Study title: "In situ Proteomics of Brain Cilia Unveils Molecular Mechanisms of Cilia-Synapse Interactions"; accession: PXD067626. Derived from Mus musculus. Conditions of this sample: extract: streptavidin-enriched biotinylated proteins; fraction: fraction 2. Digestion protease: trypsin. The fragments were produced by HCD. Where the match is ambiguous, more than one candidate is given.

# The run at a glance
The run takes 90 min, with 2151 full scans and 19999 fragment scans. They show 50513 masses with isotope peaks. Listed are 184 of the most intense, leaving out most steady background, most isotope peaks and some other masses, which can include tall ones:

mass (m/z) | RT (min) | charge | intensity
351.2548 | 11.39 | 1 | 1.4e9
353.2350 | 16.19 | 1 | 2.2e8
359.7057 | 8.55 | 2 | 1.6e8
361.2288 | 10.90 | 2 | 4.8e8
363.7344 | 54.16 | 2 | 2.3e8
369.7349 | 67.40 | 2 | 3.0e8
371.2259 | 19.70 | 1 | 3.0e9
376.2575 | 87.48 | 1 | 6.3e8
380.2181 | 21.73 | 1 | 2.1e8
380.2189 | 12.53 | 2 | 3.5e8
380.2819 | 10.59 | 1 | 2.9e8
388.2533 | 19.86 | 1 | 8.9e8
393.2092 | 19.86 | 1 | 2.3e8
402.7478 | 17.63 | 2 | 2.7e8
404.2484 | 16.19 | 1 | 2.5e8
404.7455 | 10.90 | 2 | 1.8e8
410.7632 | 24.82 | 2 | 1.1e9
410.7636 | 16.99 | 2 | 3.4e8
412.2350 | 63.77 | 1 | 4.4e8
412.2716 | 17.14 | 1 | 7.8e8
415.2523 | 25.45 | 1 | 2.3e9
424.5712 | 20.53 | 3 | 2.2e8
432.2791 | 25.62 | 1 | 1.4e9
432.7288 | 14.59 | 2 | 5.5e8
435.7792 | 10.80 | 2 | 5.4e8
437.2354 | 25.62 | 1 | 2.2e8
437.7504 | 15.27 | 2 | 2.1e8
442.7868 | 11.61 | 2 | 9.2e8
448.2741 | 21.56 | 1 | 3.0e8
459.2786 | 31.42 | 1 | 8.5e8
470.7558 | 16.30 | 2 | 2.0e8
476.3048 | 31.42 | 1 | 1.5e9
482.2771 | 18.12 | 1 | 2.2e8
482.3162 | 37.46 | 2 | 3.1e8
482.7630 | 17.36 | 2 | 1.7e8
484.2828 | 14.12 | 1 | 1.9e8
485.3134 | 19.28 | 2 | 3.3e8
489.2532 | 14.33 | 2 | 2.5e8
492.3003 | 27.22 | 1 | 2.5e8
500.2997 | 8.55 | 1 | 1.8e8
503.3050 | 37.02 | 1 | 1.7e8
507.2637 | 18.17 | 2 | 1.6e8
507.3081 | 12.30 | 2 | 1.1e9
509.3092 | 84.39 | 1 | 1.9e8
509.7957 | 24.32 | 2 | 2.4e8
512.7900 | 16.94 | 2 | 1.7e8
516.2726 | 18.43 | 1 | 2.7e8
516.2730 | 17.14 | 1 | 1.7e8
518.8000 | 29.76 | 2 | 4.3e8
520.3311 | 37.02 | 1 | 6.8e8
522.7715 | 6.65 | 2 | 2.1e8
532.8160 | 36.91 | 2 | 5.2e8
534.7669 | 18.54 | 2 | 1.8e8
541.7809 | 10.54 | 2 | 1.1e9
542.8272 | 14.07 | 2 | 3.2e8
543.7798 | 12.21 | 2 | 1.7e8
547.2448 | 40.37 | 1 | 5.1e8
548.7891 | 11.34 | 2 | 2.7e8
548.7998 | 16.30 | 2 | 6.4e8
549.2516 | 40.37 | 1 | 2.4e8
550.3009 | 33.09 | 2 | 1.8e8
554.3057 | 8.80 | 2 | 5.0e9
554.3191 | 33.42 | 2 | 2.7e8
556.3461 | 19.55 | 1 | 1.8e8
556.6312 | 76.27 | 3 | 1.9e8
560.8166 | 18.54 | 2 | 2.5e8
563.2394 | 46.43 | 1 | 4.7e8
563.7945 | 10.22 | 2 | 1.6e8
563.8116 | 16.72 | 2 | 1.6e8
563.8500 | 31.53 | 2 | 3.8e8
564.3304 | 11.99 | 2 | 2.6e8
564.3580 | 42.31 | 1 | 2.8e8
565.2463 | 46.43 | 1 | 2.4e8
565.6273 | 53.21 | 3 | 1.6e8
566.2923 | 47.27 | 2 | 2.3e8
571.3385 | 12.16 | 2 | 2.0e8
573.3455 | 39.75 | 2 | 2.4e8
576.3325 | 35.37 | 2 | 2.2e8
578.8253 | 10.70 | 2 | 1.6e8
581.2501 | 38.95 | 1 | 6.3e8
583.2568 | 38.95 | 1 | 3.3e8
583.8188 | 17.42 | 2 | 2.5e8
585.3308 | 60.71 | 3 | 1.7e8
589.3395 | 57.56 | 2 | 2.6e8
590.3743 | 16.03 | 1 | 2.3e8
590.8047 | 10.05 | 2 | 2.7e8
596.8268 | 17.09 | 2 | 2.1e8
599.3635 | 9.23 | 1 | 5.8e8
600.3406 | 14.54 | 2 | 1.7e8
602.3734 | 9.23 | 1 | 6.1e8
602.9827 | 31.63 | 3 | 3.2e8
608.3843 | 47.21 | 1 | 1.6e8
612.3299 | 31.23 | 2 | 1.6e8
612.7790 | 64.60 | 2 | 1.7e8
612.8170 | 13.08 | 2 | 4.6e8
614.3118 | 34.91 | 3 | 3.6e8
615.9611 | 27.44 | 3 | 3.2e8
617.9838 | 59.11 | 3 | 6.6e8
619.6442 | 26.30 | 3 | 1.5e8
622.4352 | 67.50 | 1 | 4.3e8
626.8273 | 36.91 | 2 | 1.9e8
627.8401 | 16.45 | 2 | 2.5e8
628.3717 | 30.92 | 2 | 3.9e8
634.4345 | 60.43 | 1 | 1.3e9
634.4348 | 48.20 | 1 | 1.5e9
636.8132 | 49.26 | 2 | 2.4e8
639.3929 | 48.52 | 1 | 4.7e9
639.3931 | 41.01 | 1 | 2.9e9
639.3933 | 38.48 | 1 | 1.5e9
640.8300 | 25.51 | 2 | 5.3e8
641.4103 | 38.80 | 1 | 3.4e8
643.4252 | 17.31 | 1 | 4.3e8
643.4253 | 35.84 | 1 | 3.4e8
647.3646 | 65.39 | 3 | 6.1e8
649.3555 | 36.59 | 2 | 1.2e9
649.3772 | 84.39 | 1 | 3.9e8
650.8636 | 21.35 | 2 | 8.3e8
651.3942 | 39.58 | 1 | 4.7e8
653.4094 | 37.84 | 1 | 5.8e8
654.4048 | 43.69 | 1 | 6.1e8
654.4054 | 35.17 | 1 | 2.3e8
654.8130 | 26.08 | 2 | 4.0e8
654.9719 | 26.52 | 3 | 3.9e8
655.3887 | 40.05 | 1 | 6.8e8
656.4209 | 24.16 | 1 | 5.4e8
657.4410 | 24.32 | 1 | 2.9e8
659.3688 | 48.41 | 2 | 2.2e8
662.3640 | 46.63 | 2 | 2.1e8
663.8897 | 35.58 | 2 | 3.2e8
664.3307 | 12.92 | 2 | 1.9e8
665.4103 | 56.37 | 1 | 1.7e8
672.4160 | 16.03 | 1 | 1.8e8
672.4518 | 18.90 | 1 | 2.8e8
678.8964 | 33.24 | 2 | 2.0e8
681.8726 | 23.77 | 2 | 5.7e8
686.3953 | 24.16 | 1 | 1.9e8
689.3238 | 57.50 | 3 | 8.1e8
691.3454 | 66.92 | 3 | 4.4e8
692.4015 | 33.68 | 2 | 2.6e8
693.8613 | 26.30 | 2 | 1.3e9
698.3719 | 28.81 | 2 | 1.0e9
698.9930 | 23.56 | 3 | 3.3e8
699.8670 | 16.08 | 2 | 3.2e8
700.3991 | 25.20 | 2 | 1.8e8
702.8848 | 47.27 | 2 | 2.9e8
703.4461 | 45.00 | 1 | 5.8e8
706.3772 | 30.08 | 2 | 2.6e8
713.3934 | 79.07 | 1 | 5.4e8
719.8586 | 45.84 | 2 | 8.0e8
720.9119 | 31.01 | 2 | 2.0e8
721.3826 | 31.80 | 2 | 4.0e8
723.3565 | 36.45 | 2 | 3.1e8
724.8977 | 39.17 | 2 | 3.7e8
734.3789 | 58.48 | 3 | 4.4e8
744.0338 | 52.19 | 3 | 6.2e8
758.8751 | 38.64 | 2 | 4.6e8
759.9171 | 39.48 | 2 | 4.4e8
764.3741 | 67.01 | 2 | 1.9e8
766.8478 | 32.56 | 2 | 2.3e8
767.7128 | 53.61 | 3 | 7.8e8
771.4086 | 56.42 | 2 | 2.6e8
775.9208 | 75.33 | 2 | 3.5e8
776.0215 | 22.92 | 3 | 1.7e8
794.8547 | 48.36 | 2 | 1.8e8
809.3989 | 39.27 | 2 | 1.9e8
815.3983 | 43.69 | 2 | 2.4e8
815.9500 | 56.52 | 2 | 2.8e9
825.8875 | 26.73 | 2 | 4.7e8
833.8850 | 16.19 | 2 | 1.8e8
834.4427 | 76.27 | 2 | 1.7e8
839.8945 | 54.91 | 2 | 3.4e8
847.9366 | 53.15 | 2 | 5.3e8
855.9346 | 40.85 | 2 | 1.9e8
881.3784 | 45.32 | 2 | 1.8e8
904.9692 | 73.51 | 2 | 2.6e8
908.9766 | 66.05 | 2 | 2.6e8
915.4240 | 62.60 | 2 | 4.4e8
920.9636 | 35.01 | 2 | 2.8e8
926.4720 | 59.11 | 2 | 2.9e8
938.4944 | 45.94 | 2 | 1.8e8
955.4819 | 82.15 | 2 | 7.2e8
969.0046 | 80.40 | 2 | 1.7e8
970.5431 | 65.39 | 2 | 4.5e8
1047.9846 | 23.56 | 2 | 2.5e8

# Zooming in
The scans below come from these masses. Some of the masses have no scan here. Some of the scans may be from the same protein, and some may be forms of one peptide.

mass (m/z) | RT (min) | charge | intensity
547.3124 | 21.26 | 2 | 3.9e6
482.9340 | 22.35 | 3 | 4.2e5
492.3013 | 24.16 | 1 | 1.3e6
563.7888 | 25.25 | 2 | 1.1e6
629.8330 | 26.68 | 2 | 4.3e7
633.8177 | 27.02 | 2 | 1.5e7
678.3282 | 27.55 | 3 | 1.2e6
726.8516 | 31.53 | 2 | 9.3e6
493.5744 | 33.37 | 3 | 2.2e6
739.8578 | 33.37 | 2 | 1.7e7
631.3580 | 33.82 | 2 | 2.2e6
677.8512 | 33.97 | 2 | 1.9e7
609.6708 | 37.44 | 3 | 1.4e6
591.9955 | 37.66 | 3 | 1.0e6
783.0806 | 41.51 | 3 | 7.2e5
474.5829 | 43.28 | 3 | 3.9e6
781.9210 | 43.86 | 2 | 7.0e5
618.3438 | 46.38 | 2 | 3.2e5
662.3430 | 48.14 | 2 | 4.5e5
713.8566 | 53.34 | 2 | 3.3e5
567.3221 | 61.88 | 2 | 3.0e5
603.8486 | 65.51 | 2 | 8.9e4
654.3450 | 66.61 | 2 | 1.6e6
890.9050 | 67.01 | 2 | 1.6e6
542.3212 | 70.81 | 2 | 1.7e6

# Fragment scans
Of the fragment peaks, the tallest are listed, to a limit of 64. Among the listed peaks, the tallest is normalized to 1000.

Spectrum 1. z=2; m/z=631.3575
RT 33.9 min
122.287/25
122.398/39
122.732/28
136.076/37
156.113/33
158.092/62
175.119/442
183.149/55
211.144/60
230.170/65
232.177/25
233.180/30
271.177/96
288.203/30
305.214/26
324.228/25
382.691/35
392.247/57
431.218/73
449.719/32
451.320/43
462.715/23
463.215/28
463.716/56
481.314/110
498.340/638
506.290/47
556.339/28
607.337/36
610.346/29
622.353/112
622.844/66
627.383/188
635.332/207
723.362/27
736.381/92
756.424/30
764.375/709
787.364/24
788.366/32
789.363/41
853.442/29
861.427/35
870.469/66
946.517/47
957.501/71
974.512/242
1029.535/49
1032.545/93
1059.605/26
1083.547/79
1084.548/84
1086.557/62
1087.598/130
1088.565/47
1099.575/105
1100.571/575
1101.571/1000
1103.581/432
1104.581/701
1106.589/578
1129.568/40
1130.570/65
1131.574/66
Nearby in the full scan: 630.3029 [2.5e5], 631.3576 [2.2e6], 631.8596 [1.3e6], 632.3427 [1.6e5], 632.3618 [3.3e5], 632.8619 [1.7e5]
First choice: [TMTpro]-SNEEPLLR 99%
From: Ribonucleoside-diphosphate reductase subunit M2 B (Rrm2b, Q6PEE3)
Fragment annotation: [(158.092, "y1-NH3"), (175.119, "y1"), (183.149, "internal-PL-CO"), (211.144, "internal-PL"), (271.177, "y2-NH3"), (288.203, "y2"), (305.214, "tag ion"), (324.228, "internal-PLL"), (392.247, "b1"), (481.314, "y4-NH3"), (498.340, "y4"), (506.290, "b2"), (607.337, "a3"), (622.353, "precursor-H2O^2"), (622.844, "precursor-NH3^2"), (627.383, "y5"), (635.332, "b3"), (736.381, "a4"), (756.424, "y6"), (764.375, "b4"), (853.442, "y7-NH3"), (861.427, "b5"), (870.469, "y7"), (946.517, "a6"), (974.512, "b6"), (1059.605, "a7"), (1087.598, "b7")]

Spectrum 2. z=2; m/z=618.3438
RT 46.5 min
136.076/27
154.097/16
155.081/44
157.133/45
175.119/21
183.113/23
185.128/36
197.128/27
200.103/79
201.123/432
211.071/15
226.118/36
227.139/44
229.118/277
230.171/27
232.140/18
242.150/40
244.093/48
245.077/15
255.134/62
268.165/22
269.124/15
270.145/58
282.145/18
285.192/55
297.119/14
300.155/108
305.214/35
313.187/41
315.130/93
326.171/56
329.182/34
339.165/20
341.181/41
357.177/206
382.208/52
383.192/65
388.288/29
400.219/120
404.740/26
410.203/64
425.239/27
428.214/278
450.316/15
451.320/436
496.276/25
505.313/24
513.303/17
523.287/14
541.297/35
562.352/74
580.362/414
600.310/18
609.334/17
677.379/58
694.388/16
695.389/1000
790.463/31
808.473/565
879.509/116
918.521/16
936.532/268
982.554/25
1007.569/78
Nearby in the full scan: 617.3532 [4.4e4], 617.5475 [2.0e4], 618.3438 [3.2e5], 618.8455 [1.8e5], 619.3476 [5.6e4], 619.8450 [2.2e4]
First choice: DLAGALDEK[TMTpro] 99%
From: ADP-ribosylation factor-like protein 8A (Arl8a, Q8VEH3)
Fragment annotation: [(157.133, "internal-LA-CO"), (185.128, "internal-LA"), (200.103, "internal-AGA"), (201.123, "a2"), (229.118, "b2"), (242.150, "internal-LAG"), (245.077, "internal-DE"), (282.145, "b3-H2O"), (300.155, "b3"), (305.214, "tag ion"), (313.187, "internal-LAGA"), (329.182, "a4"), (339.165, "b4-H2O"), (357.177, "b4"), (400.219, "a5"), (404.740, "y4^2"), (410.203, "b5-H2O"), (428.214, "b5"), (451.320, "y1"), (513.303, "a6"), (523.287, "b6-H2O"), (541.297, "b6"), (562.352, "y2-H2O"), (580.362, "y2"), (609.334, "precursor-H2O^2"), (677.379, "y3-H2O"), (695.389, "y3"), (790.463, "y4-H2O"), (808.473, "y4"), (879.509, "y5"), (918.521, "y6-H2O"), (936.532, "y6"), (1007.569, "y7")]

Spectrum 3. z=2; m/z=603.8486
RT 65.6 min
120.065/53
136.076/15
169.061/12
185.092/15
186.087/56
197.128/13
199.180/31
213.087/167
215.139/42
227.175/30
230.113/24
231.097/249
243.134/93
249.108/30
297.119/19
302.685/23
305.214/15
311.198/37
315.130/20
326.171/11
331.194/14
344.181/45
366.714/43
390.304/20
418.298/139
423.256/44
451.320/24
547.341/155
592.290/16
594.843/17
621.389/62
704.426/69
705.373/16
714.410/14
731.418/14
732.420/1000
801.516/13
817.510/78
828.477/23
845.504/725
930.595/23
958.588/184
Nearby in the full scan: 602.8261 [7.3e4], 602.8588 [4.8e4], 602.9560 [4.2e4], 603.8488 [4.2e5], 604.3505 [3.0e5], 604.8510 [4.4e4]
First choice: [TMTpro]-IEGQLLET 99%
From: Neurofibromin (Nf1, Q04690)
Fragment annotation: [(120.065, "y1"), (186.087, "internal-GQ"), (199.180, "internal-LL-CO"), (215.139, "internal-LE-CO"), (227.175, "internal-LL"), (231.097, "y2-H2O"), (243.134, "internal-LE"), (249.108, "y2"), (297.119, "internal-EGQ-H2O"), (305.214, "tag ion"), (315.130, "internal-EGQ"), (344.181, "y3-H2O"), (390.304, "a1"), (418.298, "b1"), (547.341, "b2"), (594.843, "precursor-H2O^2"), (704.426, "a4"), (714.410, "b4-H2O"), (732.420, "b4"), (817.510, "a5"), (828.477, "b5-NH3"), (845.504, "b5"), (930.595, "a6"), (958.588, "b6")]

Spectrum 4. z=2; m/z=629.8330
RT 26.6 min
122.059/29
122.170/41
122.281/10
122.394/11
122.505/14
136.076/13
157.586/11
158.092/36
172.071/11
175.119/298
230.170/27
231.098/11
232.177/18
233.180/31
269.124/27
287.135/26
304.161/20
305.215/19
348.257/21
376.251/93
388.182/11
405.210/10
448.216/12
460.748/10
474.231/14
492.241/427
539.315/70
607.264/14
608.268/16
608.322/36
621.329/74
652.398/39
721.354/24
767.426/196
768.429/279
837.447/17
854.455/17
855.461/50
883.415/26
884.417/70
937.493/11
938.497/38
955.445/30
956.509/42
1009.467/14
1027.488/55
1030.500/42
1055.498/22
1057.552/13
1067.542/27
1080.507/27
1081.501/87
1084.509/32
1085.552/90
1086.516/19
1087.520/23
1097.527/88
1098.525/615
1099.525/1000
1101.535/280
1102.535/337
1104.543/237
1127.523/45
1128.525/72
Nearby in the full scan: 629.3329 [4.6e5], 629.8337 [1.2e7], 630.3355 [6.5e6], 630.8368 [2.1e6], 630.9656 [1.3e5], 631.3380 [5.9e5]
First choice: [TMTpro]-AYLDSTER 99%
From: Cullin-5 (Cul5, Q9D5V5)
Fragment annotation: [(136.076, "imm Y"), (158.092, "y1-NH3"), (175.119, "y1"), (287.135, "y2-NH3"), (304.161, "y2"), (305.215, "tag ion"), (348.257, "a1"), (376.251, "b1"), (388.182, "y3-NH3"), (405.210, "y3"), (474.231, "y4-H2O"), (492.241, "y4"), (539.315, "b2"), (607.264, "y5"), (652.398, "b3"), (767.426, "b4"), (854.455, "b5"), (883.415, "y7"), (937.493, "b6-H2O")]

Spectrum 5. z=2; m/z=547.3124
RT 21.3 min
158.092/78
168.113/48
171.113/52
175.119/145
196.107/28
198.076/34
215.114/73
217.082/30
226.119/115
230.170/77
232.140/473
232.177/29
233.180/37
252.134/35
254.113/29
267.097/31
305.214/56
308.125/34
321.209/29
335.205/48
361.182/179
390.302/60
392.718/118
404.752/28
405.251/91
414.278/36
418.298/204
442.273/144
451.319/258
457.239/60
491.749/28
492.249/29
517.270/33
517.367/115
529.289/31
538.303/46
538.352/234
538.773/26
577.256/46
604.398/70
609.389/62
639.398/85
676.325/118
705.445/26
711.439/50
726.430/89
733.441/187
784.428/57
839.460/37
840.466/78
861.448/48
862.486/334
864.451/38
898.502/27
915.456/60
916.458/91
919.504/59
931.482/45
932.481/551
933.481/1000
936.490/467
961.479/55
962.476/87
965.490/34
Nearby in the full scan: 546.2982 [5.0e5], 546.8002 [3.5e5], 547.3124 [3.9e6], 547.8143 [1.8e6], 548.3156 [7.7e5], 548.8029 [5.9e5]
First choice: [TMTpro]-IVSEEGR 90% or [TMTpro]-LVSEEGR 10%
From: Voltage-gated potassium channel subunit beta-1 (Kcnab1, P63143) (or a close relative)
Fragment annotation, taking the likeliest candidate: [(158.092, "y1-NH3"), (175.119, "y1"), (215.114, "y2-NH3"), (232.140, "y2"), (305.214, "tag ion"), (361.182, "y3"), (390.302, "a1"), (418.298, "b1"), (517.367, "b2"), (538.303, "precursor-H2O^2"), (577.256, "y5"), (604.398, "b3"), (676.325, "y6"), (705.445, "a4"), (733.441, "b4"), (862.486, "b5"), (919.504, "b6")]

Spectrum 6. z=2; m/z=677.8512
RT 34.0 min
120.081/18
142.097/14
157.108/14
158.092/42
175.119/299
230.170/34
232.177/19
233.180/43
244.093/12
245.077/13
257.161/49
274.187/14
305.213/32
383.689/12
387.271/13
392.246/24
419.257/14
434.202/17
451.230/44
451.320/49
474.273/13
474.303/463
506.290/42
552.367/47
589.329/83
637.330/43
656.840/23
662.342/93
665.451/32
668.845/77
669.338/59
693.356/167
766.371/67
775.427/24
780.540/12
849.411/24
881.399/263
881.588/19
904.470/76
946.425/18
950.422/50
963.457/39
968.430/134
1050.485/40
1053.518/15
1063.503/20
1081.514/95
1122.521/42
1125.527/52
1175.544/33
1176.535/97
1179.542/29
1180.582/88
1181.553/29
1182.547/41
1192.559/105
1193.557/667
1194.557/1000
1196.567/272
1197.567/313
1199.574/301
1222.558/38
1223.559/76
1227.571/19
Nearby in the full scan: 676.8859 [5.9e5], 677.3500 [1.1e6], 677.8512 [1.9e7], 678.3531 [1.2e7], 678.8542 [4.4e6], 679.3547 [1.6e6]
First choice: [TMTpro]-SNMEDSIVR 99%
From: Cullin-5 (Cul5, Q9D5V5)
Fragment annotation: [(157.108, "y1-H2O"), (158.092, "y1-NH3"), (175.119, "y1"), (257.161, "y2-NH3"), (274.187, "y2"), (305.213, "tag ion"), (387.271, "y3"), (392.246, "b1"), (474.303, "y4"), (506.290, "b2"), (589.329, "y5"), (637.330, "b3"), (668.845, "precursor-H2O^2"), (669.338, "precursor-NH3^2"), (766.371, "b4"), (849.411, "y7"), (881.399, "b5"), (946.425, "y8-NH3"), (950.422, "b6-H2O"), (963.457, "y8"), (968.430, "b6"), (1053.518, "a7"), (1063.503, "b7-H2O"), (1081.514, "b7"), (1180.582, "b8")]

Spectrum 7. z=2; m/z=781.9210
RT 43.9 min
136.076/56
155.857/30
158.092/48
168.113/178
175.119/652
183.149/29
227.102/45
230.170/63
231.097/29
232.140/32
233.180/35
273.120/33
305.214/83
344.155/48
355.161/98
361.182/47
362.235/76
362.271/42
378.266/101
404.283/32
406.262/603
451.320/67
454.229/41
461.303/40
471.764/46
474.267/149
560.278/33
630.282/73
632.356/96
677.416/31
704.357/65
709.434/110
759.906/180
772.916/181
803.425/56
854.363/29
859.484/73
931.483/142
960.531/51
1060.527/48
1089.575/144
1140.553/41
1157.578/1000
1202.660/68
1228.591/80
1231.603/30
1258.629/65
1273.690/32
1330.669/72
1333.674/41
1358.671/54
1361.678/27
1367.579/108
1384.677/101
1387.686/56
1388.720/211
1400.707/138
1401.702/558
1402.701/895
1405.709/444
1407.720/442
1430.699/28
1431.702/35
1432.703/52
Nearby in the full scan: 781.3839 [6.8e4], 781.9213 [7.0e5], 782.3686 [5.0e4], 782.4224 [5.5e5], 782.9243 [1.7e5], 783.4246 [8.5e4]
First choice: [TMTpro]-TPEQVTEIAN[Deamidated]R 99%
From: Mitochondrial import inner membrane translocase subunit TIM50 (Timm50, Q9D880)
Fragment annotation: [(158.092, "y1-NH3"), (175.119, "y1"), (227.102, "internal-PE"), (231.097, "internal-TE"), (273.120, "y2-NH3"), (305.214, "tag ion"), (344.155, "y3-NH3"), (355.161, "internal-PEQ"), (361.182, "y3"), (378.266, "a1"), (406.262, "b1"), (454.229, "internal-PEQV"), (474.267, "y4"), (632.356, "b3"), (704.357, "y6"), (772.916, "precursor-H2O^2"), (803.425, "y7"), (859.484, "b5"), (931.483, "y8"), (960.531, "b6"), (1060.527, "y9"), (1089.575, "b7"), (1140.553, "y10-NH3"), (1157.578, "y10"), (1202.660, "b8"), (1273.690, "b9"), (1388.720, "b10")]

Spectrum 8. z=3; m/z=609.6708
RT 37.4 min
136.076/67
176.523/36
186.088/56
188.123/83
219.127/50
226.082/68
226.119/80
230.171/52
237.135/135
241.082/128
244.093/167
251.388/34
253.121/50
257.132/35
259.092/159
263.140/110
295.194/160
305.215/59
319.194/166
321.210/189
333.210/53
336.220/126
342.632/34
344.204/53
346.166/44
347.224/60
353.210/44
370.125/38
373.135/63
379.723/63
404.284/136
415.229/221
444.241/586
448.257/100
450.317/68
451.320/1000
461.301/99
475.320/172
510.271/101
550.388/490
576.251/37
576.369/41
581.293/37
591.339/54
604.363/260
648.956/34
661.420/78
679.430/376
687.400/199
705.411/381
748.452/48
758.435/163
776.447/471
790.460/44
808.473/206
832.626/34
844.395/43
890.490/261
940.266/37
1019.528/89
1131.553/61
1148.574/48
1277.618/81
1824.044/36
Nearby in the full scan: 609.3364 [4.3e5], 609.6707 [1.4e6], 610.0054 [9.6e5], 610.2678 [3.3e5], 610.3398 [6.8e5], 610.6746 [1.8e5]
First choice: [TMTpro]-VAETANEEEVK[TMTpro] 99%
From: ATP-binding cassette sub-family E member 1 (Abce1, P61222)
Fragment annotation: [(186.088, "internal-AN"), (226.082, "internal-NE-H2O"), (241.082, "internal-EE-H2O"), (244.093, "internal-NE"), (259.092, "internal-EE"), (305.215, "tag ion"), (373.135, "internal-NEE"), (404.284, "b1"), (451.320, "y1"), (475.320, "b2"), (550.388, "y2"), (576.369, "a3"), (604.363, "b3"), (661.420, "y3-H2O"), (679.430, "y3"), (687.400, "b4-H2O"), (705.411, "b4"), (748.452, "a5"), (758.435, "b5-H2O"), (776.447, "b5"), (790.460, "y4-H2O"), (808.473, "y4"), (890.490, "b6"), (1019.528, "b7"), (1131.553, "b8-NH3"), (1148.574, "b8"), (1277.618, "b9")]

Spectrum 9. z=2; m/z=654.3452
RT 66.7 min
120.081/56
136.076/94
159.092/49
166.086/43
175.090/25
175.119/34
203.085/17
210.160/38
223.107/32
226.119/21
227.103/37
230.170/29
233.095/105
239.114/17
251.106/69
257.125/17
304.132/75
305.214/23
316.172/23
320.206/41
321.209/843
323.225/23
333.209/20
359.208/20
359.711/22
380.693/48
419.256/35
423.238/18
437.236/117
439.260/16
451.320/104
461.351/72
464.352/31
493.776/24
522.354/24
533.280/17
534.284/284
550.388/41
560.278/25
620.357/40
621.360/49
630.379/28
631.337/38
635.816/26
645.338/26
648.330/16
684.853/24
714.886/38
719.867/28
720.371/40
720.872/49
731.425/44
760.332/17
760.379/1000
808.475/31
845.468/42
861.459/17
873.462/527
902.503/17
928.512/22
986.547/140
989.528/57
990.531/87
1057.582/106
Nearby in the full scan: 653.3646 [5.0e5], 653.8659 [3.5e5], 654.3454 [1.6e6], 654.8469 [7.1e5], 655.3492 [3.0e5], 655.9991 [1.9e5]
First choice: [TMTpro]-NDPEILAMT 99%
From: COP9 signalosome complex subunit 2 (Cops2, P61202)
Fragment annotation: [(175.090, "internal-AM-CO"), (203.085, "internal-AM"), (227.103, "internal-PE"), (233.095, "y2-H2O"), (251.106, "y2"), (304.132, "y3-H2O"), (305.214, "tag ion"), (419.256, "b1"), (534.284, "b2"), (631.337, "b3"), (645.338, "precursor-H2O^2"), (760.379, "b4"), (845.468, "a5"), (873.462, "b5"), (986.547, "b6"), (1057.582, "b7")]

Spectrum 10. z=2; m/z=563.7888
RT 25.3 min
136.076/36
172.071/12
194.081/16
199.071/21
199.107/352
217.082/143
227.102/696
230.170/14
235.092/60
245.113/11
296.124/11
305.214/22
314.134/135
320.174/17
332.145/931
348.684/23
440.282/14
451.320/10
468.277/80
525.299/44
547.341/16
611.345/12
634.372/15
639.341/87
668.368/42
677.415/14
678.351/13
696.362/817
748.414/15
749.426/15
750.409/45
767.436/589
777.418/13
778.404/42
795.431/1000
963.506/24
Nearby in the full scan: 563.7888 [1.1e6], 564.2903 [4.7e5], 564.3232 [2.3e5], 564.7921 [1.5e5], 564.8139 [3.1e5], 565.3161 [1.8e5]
First choice: [TMTpro]-YGNGVPES 99%
From: Voltage-gated potassium channel subunit beta-1 (Kcnab1, P63143)
Fragment annotation: [(136.076, "imm Y"), (172.071, "internal-GN"), (199.107, "internal-PE-CO"), (217.082, "y2-H2O"), (227.102, "internal-PE"), (235.092, "y2"), (305.214, "tag ion"), (314.134, "y3-H2O"), (332.145, "y3"), (440.282, "a1"), (468.277, "b1"), (525.299, "b2"), (611.345, "a3"), (639.341, "b3"), (668.368, "a4"), (678.351, "b4-H2O"), (696.362, "b4"), (767.436, "a5"), (777.418, "b5-H2O"), (778.404, "b5-NH3"), (795.431, "b5")]

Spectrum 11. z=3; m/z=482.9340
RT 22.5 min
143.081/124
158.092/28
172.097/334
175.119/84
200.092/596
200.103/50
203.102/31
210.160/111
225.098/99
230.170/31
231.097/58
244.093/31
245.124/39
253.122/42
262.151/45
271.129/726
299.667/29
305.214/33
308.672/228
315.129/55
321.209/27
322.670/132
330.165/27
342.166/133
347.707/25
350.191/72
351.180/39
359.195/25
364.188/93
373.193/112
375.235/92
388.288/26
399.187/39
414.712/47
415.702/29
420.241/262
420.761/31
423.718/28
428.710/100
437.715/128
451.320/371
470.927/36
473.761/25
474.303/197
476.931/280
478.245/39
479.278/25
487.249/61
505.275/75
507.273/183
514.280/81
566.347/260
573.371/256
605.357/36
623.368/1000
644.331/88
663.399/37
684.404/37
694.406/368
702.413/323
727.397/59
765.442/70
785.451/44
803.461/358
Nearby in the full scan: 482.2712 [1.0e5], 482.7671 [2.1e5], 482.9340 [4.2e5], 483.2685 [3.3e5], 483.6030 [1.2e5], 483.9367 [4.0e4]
First choice: [TMTpro]-DSHTEVVISR 99%
From: Transmembrane protein 198 (Tmem198, Q8BG75)
Fragment annotation: [(158.092, "y1-NH3"), (175.119, "y1"), (245.124, "y2-NH3"), (262.151, "y2"), (305.214, "tag ion"), (322.670, "b3^2"), (330.165, "internal-TEV"), (364.188, "b4-H2O^2"), (373.193, "b4^2"), (375.235, "y3"), (420.241, "b1"), (428.710, "b5-H2O^2"), (437.715, "b5^2"), (474.303, "y4"), (476.931, "precursor-H2O^3"), (478.245, "b6-H2O^2"), (479.278, "a2"), (487.249, "b6^2"), (505.275, "y9-H2O^2"), (507.273, "b2"), (514.280, "y9^2"), (573.371, "y5"), (644.331, "b3"), (684.404, "y6-H2O"), (702.413, "y6"), (785.451, "y7-H2O"), (803.461, "y7")]

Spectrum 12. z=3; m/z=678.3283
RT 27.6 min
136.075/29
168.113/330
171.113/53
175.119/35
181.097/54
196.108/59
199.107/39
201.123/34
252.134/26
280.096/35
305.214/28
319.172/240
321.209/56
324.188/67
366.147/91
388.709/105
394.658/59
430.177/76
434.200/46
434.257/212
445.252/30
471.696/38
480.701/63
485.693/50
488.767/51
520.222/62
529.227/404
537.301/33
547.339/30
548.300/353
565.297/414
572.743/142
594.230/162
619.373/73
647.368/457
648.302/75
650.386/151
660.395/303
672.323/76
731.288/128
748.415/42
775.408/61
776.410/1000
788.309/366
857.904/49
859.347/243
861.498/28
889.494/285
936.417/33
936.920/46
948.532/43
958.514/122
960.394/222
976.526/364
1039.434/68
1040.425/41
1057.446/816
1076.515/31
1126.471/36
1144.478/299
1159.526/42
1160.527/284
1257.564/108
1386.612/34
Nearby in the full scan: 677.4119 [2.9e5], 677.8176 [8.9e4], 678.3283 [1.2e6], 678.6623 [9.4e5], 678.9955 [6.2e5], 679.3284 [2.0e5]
First choice: [TMTpro]-ENVELSPTAGHC[Carbamidomethyl]N[Deamidated]SGR 99%
From: Neurofibromin (Nf1, Q04690)
Fragment annotation: [(171.113, "internal-PT-CO"), (175.119, "y1"), (181.097, "internal-PT-H2O"), (199.107, "internal-PT"), (201.123, "internal-LS"), (305.214, "tag ion"), (319.172, "y3"), (366.147, "y6^2"), (394.658, "y7^2"), (430.177, "y8^2"), (434.200, "y4"), (434.257, "b1"), (471.696, "y9-H2O^2"), (480.701, "y9^2"), (520.222, "y10-H2O^2"), (529.227, "y10^2"), (548.300, "b2"), (572.743, "y11^2"), (594.230, "y5"), (619.373, "a3"), (647.368, "b3"), (672.323, "precursor-H2O^3"), (731.288, "y6"), (748.415, "a4"), (776.410, "b4"), (788.309, "y7"), (857.904, "b13^2"), (859.347, "y8"), (861.498, "a5"), (889.494, "b5"), (948.532, "a6"), (958.514, "b6-H2O"), (960.394, "y9"), (976.526, "b6"), (1039.434, "y10-H2O"), (1040.425, "y10-NH3"), (1057.446, "y10"), (1126.471, "y11-H2O"), (1144.478, "y11"), (1257.564, "y12"), (1386.612, "y13")]

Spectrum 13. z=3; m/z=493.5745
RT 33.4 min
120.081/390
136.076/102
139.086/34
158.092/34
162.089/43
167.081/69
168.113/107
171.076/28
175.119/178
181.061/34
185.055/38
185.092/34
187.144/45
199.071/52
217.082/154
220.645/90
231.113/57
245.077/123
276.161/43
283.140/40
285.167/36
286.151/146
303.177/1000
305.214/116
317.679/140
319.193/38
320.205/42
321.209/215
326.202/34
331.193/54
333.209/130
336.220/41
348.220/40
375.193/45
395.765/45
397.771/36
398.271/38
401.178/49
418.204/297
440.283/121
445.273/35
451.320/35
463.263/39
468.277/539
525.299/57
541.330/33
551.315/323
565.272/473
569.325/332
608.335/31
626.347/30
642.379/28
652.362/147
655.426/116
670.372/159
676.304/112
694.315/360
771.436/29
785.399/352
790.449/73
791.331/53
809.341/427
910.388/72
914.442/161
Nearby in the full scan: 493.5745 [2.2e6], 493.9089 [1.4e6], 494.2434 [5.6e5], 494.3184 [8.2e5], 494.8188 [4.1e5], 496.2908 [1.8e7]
First choice: [TMTpro]-YTTDEFDQR 99%
From: Neurofibromin (Nf1, Q04690)
Fragment annotation: [(120.081, "imm F"), (136.076, "imm Y"), (158.092, "y1-NH3"), (175.119, "y1"), (199.071, "internal-TD-H2O"), (217.082, "internal-TD"), (245.077, "internal-DE"), (283.140, "y4^2"), (285.167, "y2-H2O"), (286.151, "y2-NH3"), (303.177, "y2"), (305.214, "tag ion"), (401.178, "y3-NH3"), (418.204, "y3"), (440.283, "a1"), (468.277, "b1"), (541.330, "a2"), (551.315, "b2-H2O"), (565.272, "y4"), (569.325, "b2"), (642.379, "a3"), (652.362, "b3-H2O"), (670.372, "b3"), (676.304, "y5-H2O"), (694.315, "y5"), (785.399, "b4"), (791.331, "y6-H2O"), (809.341, "y6"), (910.388, "y7"), (914.442, "b5")]

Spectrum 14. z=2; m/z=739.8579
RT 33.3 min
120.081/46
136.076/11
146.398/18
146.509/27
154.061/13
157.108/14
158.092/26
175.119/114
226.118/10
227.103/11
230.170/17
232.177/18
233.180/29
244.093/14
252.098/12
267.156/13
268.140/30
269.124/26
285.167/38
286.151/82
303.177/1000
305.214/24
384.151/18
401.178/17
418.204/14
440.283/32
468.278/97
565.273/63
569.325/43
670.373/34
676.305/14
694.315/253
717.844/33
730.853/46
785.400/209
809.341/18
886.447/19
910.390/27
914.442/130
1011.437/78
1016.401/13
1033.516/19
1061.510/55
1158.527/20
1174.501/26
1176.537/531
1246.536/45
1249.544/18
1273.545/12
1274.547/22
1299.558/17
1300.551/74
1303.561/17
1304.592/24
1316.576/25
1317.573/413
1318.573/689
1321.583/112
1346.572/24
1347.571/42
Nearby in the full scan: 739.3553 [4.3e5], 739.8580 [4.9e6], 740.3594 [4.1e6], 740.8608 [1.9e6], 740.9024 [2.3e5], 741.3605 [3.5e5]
Same neutral mass as scan 13, in a different charge state and at about the same time. Recurring here: that scan's b5, y1, y2, y3, y4, y5, y6 and y7.
First choice: [TMTpro]-YTTDEFDQR 99%
From: Neurofibromin (Nf1, Q04690)
Fragment annotation: [(120.081, "imm F"), (136.076, "imm Y"), (157.108, "y1-H2O"), (158.092, "y1-NH3"), (175.119, "y1"), (244.093, "internal-DQ"), (285.167, "y2-H2O"), (286.151, "y2-NH3"), (303.177, "y2"), (305.214, "tag ion"), (401.178, "y3-NH3"), (418.204, "y3"), (440.283, "a1"), (468.278, "b1"), (565.273, "y4"), (569.325, "b2"), (670.373, "b3"), (676.305, "y5-H2O"), (694.315, "y5"), (730.853, "precursor-H2O^2"), (785.400, "b4"), (809.341, "y6"), (886.447, "a5"), (910.390, "y7"), (914.442, "b5"), (1011.437, "y8"), (1033.516, "a6"), (1061.510, "b6"), (1158.527, "b7-H2O"), (1176.537, "b7"), (1304.592, "b8")]

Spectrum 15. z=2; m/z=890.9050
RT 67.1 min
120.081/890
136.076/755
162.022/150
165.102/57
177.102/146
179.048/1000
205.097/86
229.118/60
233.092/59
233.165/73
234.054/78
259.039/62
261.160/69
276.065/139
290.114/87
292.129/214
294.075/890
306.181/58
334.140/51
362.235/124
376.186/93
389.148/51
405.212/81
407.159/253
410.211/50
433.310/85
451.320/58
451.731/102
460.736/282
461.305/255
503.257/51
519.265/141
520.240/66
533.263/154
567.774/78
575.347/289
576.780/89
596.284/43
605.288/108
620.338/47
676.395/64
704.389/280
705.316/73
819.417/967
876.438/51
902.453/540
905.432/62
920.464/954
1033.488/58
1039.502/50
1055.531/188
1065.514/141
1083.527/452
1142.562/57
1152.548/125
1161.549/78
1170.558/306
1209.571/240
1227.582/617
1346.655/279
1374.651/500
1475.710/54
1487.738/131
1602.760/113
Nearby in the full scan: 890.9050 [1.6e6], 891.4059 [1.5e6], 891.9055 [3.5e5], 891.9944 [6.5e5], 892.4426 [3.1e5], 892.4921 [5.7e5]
First choice: [TMTpro]-GVNEDTYSGFLDC[Carbamidomethyl] 99%
From: Mitochondrial glutamate carrier 1 (Slc25a22, Q9D6M3)
Fragment annotation: [(120.081, "imm F"), (136.076, "imm Y"), (177.102, "internal-GF-CO"), (179.048, "y1"), (205.097, "internal-GF"), (229.118, "internal-LD"), (233.165, "internal-FL-CO"), (261.160, "internal-FL"), (276.065, "y2-H2O"), (292.129, "internal-SGF"), (294.075, "y2"), (362.235, "b1"), (376.186, "internal-FLD"), (389.148, "y3-H2O"), (405.212, "internal-SGFL"), (407.159, "y3"), (433.310, "a2"), (461.305, "b2"), (575.347, "b3"), (676.395, "a4"), (704.389, "b4"), (819.417, "b5"), (902.453, "b6-H2O"), (920.464, "b6"), (1055.531, "a7"), (1065.514, "b7-H2O"), (1083.527, "b7"), (1142.562, "a8"), (1152.548, "b8-H2O"), (1170.558, "b8"), (1209.571, "b9-H2O"), (1227.582, "b9"), (1346.655, "a10"), (1374.651, "b10"), (1487.738, "b11"), (1602.760, "b12")]

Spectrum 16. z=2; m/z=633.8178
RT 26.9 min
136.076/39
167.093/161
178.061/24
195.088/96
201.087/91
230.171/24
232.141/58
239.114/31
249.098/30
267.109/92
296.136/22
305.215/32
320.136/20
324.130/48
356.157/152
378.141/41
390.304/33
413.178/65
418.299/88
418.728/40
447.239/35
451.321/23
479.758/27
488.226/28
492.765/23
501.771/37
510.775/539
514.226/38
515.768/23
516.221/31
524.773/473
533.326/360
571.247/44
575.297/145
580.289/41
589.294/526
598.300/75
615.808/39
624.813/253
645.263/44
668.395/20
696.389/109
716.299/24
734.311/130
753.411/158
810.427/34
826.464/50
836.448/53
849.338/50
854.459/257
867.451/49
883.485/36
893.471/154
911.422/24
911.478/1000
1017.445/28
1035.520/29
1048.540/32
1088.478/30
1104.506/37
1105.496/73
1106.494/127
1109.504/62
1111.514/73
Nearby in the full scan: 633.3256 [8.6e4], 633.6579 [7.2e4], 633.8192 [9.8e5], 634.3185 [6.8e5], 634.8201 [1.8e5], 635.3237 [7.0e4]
First choice: [TMTpro]-IDYGTGHEA 99%
From: Serine/threonine-protein phosphatase 2A activator (Ptpa, P58389)
Fragment annotation: [(136.076, "imm Y"), (167.093, "internal-GH-CO"), (195.088, "internal-GH"), (201.087, "y2-H2O"), (239.114, "internal-HE-CO"), (249.098, "internal-HE-H2O"), (267.109, "internal-HE"), (296.136, "internal-TGH"), (305.215, "tag ion"), (324.130, "internal-GHE"), (356.157, "y3"), (390.304, "a1"), (413.178, "y4"), (418.299, "b1"), (514.226, "y5"), (515.768, "b7-H2O^2"), (524.773, "b7^2"), (533.326, "b2"), (571.247, "y6"), (580.289, "b8-H2O^2"), (589.294, "b8^2"), (624.813, "precursor-H2O^2"), (668.395, "a3"), (696.389, "b3"), (716.299, "y7-H2O"), (734.311, "y7"), (753.411, "b4"), (826.464, "a5"), (836.448, "b5-H2O"), (849.338, "y8"), (854.459, "b5"), (883.485, "a6"), (893.471, "b6-H2O"), (911.478, "b6"), (1048.540, "b7")]

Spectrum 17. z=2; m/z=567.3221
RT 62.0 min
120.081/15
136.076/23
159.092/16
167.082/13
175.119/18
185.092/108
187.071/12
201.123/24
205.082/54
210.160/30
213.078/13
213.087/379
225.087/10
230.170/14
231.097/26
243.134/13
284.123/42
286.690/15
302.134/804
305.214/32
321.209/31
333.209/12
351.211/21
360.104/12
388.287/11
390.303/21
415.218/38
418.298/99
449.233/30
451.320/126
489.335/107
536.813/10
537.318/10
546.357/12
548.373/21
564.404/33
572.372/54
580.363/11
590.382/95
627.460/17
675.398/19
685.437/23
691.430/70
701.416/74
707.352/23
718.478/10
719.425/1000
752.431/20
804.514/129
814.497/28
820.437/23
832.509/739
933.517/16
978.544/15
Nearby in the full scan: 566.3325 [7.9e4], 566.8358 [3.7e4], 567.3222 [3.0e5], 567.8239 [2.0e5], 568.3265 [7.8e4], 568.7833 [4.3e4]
First choice: [TMTpro]-LATELPDA 99%
From: Cullin-5 (Cul5, Q9D5V5)
Fragment annotation: [(185.092, "internal-PD-CO"), (187.071, "y2-H2O"), (205.082, "y2"), (213.087, "internal-PD"), (231.097, "internal-TE"), (243.134, "internal-EL"), (284.123, "y3-H2O"), (302.134, "y3"), (305.214, "tag ion"), (390.303, "a1"), (415.218, "y4"), (418.298, "b1"), (489.335, "b2"), (572.372, "b3-H2O"), (590.382, "b3"), (691.430, "a4"), (701.416, "b4-H2O"), (719.425, "b4"), (804.514, "a5"), (814.497, "b5-H2O"), (832.509, "b5")]

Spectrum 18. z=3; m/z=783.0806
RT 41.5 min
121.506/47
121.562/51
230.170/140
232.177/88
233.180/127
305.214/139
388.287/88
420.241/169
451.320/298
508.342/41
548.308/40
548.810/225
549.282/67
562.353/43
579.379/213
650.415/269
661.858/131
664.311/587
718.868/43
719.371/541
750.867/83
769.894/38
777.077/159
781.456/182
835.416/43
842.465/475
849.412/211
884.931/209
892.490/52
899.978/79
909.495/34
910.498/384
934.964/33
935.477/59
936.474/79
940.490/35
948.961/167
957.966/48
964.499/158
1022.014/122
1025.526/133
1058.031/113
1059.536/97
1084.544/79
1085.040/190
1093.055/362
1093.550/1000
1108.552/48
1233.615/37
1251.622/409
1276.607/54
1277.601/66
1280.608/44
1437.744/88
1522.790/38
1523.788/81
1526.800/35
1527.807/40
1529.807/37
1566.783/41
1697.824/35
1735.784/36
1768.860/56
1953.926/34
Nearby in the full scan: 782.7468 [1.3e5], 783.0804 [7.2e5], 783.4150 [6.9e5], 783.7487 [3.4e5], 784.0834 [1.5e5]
First choice: [TMTpro]-DEDK[TMTpro]PEDEMAQK[TMTpro] 99%
From: Calmodulin-regulated spectrin-associated protein 3 (Camsap3, Q80VC9)
Fragment annotation: [(305.214, "tag ion"), (420.241, "b1"), (451.320, "y1"), (548.810, "b4^2"), (549.282, "b2"), (562.353, "y2-NH3"), (579.379, "y2"), (650.415, "y3"), (661.858, "b6^2"), (664.311, "b3"), (719.371, "b7^2"), (777.077, "precursor-H2O^3"), (781.456, "y4"), (842.465, "y9^2"), (849.412, "b9^2"), (884.931, "b10^2"), (892.490, "y5-H2O"), (899.978, "y10^2"), (910.498, "y5"), (948.961, "b11^2"), (964.499, "y11^2"), (1025.526, "y6"), (1233.615, "y8-H2O"), (1251.622, "y8"), (1437.744, "b7"), (1566.783, "b8"), (1697.824, "b9"), (1768.860, "b10")]

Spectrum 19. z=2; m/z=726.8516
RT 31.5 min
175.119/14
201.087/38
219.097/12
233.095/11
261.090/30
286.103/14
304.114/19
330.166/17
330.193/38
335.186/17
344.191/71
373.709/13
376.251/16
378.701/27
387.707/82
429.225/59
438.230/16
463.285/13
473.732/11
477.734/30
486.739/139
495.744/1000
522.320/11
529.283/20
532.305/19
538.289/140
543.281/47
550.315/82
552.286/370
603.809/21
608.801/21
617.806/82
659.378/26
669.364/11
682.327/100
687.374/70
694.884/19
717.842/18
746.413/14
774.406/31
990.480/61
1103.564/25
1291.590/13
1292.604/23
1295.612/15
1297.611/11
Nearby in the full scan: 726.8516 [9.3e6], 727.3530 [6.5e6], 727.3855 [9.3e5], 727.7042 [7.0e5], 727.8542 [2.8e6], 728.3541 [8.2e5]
First choice: [TMTpro]-ASSHSTDLMEA 99%
From: Isoform M1 of Pyruvate kinase PKM (Pkm, P52480-2)
Fragment annotation: [(201.087, "y2-H2O"), (219.097, "y2"), (233.095, "internal-ME-CO"), (261.090, "internal-ME"), (286.103, "internal-STD-H2O"), (304.114, "internal-STD"), (330.166, "internal-TDL"), (376.251, "b1"), (378.701, "b5-H2O^2"), (387.707, "b5^2"), (429.225, "b6-H2O^2"), (438.230, "b6^2"), (463.285, "b2"), (486.739, "b7-H2O^2"), (495.744, "b7^2"), (522.320, "a3"), (532.305, "b3-H2O"), (543.281, "b8-H2O^2"), (550.315, "b3"), (552.286, "b8^2"), (608.801, "b9-H2O^2"), (617.806, "b9^2"), (659.378, "a4"), (669.364, "b4-H2O"), (682.327, "b10^2"), (687.374, "b4"), (717.842, "precursor-H2O^2"), (746.413, "a5"), (774.406, "b5"), (990.480, "b7"), (1103.564, "b8")]

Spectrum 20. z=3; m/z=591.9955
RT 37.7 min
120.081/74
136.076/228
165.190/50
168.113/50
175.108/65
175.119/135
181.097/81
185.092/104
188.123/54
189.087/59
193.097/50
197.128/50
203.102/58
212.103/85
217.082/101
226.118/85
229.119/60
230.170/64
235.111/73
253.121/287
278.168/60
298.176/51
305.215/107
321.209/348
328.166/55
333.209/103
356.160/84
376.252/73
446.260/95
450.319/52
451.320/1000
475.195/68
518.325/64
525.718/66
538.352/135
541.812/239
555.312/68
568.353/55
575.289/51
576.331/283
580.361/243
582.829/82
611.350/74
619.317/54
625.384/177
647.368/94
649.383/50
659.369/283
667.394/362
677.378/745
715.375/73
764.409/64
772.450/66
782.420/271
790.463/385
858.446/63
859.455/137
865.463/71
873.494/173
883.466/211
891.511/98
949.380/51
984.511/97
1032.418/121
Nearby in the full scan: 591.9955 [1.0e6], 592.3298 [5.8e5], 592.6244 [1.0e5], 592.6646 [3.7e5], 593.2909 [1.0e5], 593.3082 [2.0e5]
First choice: [TMTpro]-AAETITTDSEK[TMTpro] 99%
From: Cullin-5 (Cul5, Q9D5V5)
Fragment annotation: [(175.108, "internal-TT-CO"), (185.092, "internal-TT-H2O"), (189.087, "internal-TD-CO"), (203.102, "internal-TT"), (217.082, "internal-TD"), (305.215, "tag ion"), (376.252, "b1"), (451.320, "y1"), (576.331, "b3"), (580.361, "y2"), (649.383, "y3-H2O"), (659.369, "b4-H2O"), (667.394, "y3"), (677.378, "b4"), (764.409, "y4-H2O"), (772.450, "b5-H2O"), (782.420, "y4"), (790.463, "b5"), (865.463, "y5-H2O"), (873.494, "b6-H2O"), (883.466, "y5"), (891.511, "b6"), (984.511, "y6")]

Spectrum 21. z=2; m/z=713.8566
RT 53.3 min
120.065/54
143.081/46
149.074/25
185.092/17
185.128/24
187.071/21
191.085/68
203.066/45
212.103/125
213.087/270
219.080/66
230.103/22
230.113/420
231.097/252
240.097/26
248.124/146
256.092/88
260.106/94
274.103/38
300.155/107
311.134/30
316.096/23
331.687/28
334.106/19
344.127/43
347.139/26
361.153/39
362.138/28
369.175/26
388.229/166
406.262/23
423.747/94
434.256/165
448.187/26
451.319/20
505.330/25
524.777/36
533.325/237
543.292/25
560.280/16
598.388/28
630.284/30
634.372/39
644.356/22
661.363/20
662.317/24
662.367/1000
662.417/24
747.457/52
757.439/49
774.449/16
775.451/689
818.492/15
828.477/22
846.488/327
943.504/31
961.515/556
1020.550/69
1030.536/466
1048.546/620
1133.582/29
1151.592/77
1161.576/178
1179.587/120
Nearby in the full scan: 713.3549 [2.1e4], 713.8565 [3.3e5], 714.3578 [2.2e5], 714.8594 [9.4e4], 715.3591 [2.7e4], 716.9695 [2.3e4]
First choice: [TMTpro]-EVELADSMQT 99%
From: Neurofibromin (Nf1, Q04690)
Fragment annotation: [(120.065, "y1"), (185.128, "internal-LA"), (187.071, "internal-AD"), (191.085, "internal-SM-CO"), (203.066, "internal-DS"), (219.080, "internal-SM"), (230.113, "y2-H2O"), (231.097, "y2-NH3"), (248.124, "y2"), (256.092, "internal-ADS-H2O"), (260.106, "internal-MQ"), (274.103, "internal-ADS"), (300.155, "internal-LAD"), (316.096, "internal-DSM-H2O"), (334.106, "internal-DSM"), (347.139, "internal-SMQ"), (361.153, "y3-H2O"), (362.138, "y3-NH3"), (406.262, "a1"), (434.256, "b1"), (448.187, "y4-H2O"), (505.330, "a2"), (533.325, "b2"), (634.372, "a3"), (644.356, "b3-H2O"), (662.367, "b3"), (747.457, "a4"), (757.439, "b4-H2O"), (775.451, "b4"), (818.492, "a5"), (828.477, "b5-H2O"), (846.488, "b5"), (943.504, "b6-H2O"), (961.515, "b6"), (1020.550, "a7"), (1030.536, "b7-H2O"), (1048.546, "b7"), (1151.592, "a8"), (1161.576, "b8-H2O"), (1179.587, "b8")]

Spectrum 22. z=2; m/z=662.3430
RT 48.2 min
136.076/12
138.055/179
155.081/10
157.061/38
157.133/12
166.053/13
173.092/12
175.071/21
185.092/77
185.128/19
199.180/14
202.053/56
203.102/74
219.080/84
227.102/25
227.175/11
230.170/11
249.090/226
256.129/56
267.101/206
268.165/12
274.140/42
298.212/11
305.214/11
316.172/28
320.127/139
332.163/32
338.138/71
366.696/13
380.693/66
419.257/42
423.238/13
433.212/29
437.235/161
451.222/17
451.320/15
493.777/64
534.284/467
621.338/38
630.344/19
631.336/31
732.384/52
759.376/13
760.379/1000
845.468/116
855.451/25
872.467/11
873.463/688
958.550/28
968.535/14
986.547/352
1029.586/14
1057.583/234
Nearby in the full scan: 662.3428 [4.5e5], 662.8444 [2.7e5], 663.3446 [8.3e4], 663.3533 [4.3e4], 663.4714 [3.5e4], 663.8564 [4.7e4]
Compared with scan 9, this peptide measures about 16.00 Da heavier. The peaks in common include that scan's b1, b2, b3, b4, b5, b6 and b7. Moved by the same mass: that scan's y2 to 267.101.
First choice: [TMTpro]-NDPEILAM[Oxidation]T 99%
From: COP9 signalosome complex subunit 2 (Cops2, P61202)
Fragment annotation: [(157.133, "internal-LA-CO"), (185.128, "internal-LA"), (199.180, "internal-IL-CO"), (203.102, "y2-CH4SO"), (219.080, "internal-AM[Oxidation]"), (227.102, "internal-PE"), (227.175, "internal-IL"), (249.090, "y2-H2O"), (267.101, "y2"), (274.140, "y3-CH4SO"), (298.212, "internal-ILA"), (305.214, "tag ion"), (320.127, "y3-H2O"), (332.163, "internal-LAM[Oxidation]"), (338.138, "y3"), (419.257, "b1"), (433.212, "y4-H2O"), (451.222, "y4"), (534.284, "b2"), (630.344, "precursor-CH4SO^2"), (631.336, "b3"), (732.384, "a4"), (760.379, "b4"), (845.468, "a5"), (855.451, "b5-H2O"), (873.463, "b5"), (958.550, "a6"), (968.535, "b6-H2O"), (986.547, "b6"), (1029.586, "a7"), (1057.583, "b7")]

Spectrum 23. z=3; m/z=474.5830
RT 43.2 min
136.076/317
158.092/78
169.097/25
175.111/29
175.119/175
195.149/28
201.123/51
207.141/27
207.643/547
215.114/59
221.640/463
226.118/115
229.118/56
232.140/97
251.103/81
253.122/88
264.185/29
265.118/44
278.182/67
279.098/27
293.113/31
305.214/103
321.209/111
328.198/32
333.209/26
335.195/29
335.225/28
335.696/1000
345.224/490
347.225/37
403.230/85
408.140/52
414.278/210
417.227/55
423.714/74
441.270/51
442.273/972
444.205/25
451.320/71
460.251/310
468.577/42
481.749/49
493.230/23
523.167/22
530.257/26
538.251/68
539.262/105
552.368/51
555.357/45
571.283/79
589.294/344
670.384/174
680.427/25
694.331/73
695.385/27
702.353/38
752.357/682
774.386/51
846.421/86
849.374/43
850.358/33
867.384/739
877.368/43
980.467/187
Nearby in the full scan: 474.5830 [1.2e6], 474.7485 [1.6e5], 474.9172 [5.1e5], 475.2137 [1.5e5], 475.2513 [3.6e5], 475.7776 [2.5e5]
First choice: [TMTpro]-HLDYEDLGR 99%
From: Cholesterol 24-hydroxylase (Cyp46a1, Q9WVK8)
Fragment annotation: [(136.076, "imm Y"), (158.092, "y1-NH3"), (175.119, "y1"), (201.123, "internal-LD-CO"), (215.114, "y2-NH3"), (221.640, "b1^2"), (229.118, "internal-LD"), (232.140, "y2"), (251.103, "internal-DY-CO"), (265.118, "internal-YE-CO"), (278.182, "b2^2"), (279.098, "internal-DY"), (293.113, "internal-YE"), (305.214, "tag ion"), (328.198, "y3-NH3"), (335.696, "b3^2"), (345.224, "y3"), (408.140, "internal-DYE"), (414.278, "a1"), (417.227, "b4^2"), (442.273, "b1"), (460.251, "y4"), (468.577, "precursor-H2O^3"), (481.749, "b5^2"), (523.167, "internal-DYED"), (530.257, "b6-H2O^2"), (539.262, "b6^2"), (555.357, "b2"), (571.283, "y5-H2O"), (589.294, "y5"), (670.384, "b3"), (752.357, "y6"), (849.374, "y7-H2O"), (850.358, "y7-NH3"), (867.384, "y7"), (980.467, "y8")]

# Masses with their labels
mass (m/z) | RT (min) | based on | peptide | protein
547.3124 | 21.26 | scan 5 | [TMTpro]-IVSEEGR | Kcnab1 (or a close relative)
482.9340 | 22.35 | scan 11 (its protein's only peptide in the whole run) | [TMTpro]-DSHTEVVISR | Tmem198 (rests on one peptide)
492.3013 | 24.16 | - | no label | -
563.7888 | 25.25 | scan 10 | [TMTpro]-YGNGVPES | Kcnab1
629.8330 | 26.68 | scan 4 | [TMTpro]-AYLDSTER | Cul5
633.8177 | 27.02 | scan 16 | [TMTpro]-IDYGTGHEA | Ptpa
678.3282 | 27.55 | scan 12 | [TMTpro]-ENVELSPTAGHC[Carbamidomethyl]N[Deamidated]SGR | Nf1
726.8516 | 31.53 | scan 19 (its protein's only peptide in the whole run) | [TMTpro]-ASSHSTDLMEA | Pkm (rests on one peptide)
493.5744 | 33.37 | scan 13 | [TMTpro]-YTTDEFDQR | Nf1
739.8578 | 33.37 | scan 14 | [TMTpro]-YTTDEFDQR | Nf1
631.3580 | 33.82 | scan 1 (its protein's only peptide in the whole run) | [TMTpro]-SNEEPLLR | Rrm2b (rests on one peptide)
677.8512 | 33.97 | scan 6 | [TMTpro]-SNMEDSIVR | Cul5
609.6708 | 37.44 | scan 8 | [TMTpro]-VAETANEEEVK[TMTpro] | Abce1
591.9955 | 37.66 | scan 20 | [TMTpro]-AAETITTDSEK[TMTpro] | Cul5
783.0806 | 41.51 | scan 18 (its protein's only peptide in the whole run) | [TMTpro]-DEDK[TMTpro]PEDEMAQK[TMTpro] | Camsap3 (rests on one peptide)
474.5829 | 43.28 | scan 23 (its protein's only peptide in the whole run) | [TMTpro]-HLDYEDLGR | Cyp46a1 (rests on one peptide)
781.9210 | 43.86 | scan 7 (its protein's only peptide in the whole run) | [TMTpro]-TPEQVTEIAN[Deamidated]R | Timm50 (rests on one peptide)
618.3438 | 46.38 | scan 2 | DLAGALDEK[TMTpro] | Arl8a
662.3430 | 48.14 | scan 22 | [TMTpro]-NDPEILAM[Oxidation]T | Cops2
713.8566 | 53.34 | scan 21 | [TMTpro]-EVELADSMQT | Nf1
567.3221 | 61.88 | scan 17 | [TMTpro]-LATELPDA | Cul5
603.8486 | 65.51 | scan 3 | [TMTpro]-IEGQLLET | Nf1
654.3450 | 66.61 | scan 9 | [TMTpro]-NDPEILAMT | Cops2
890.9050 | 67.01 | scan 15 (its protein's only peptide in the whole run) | [TMTpro]-GVNEDTYSGFLDC[Carbamidomethyl] | Slc25a22 (rests on one peptide)
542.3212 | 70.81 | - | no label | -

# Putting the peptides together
- Scans 3, 12, 13, 14 and 21: 4 peptides of Neurofibromin (Nf1, Q04690). These scans cover residues 1266-1275, 1890-1897, 2631-2639 and 2799-2814 of its 2841 residues.
- Scans 4, 6, 17 and 20: 4 peptides of Cullin-5 (Cul5, Q9D5V5). These scans cover residues 128-136, 205-212, 329-339 and 621-628 of its 780 residues.
- Scans 5 and 10: 2 peptides of Voltage-gated potassium channel subunit beta-1 (Kcnab1, P63143). These scans cover residues 289-296 and 311-317 of its 401 residues. 1 of the peptides could also come from a close relative.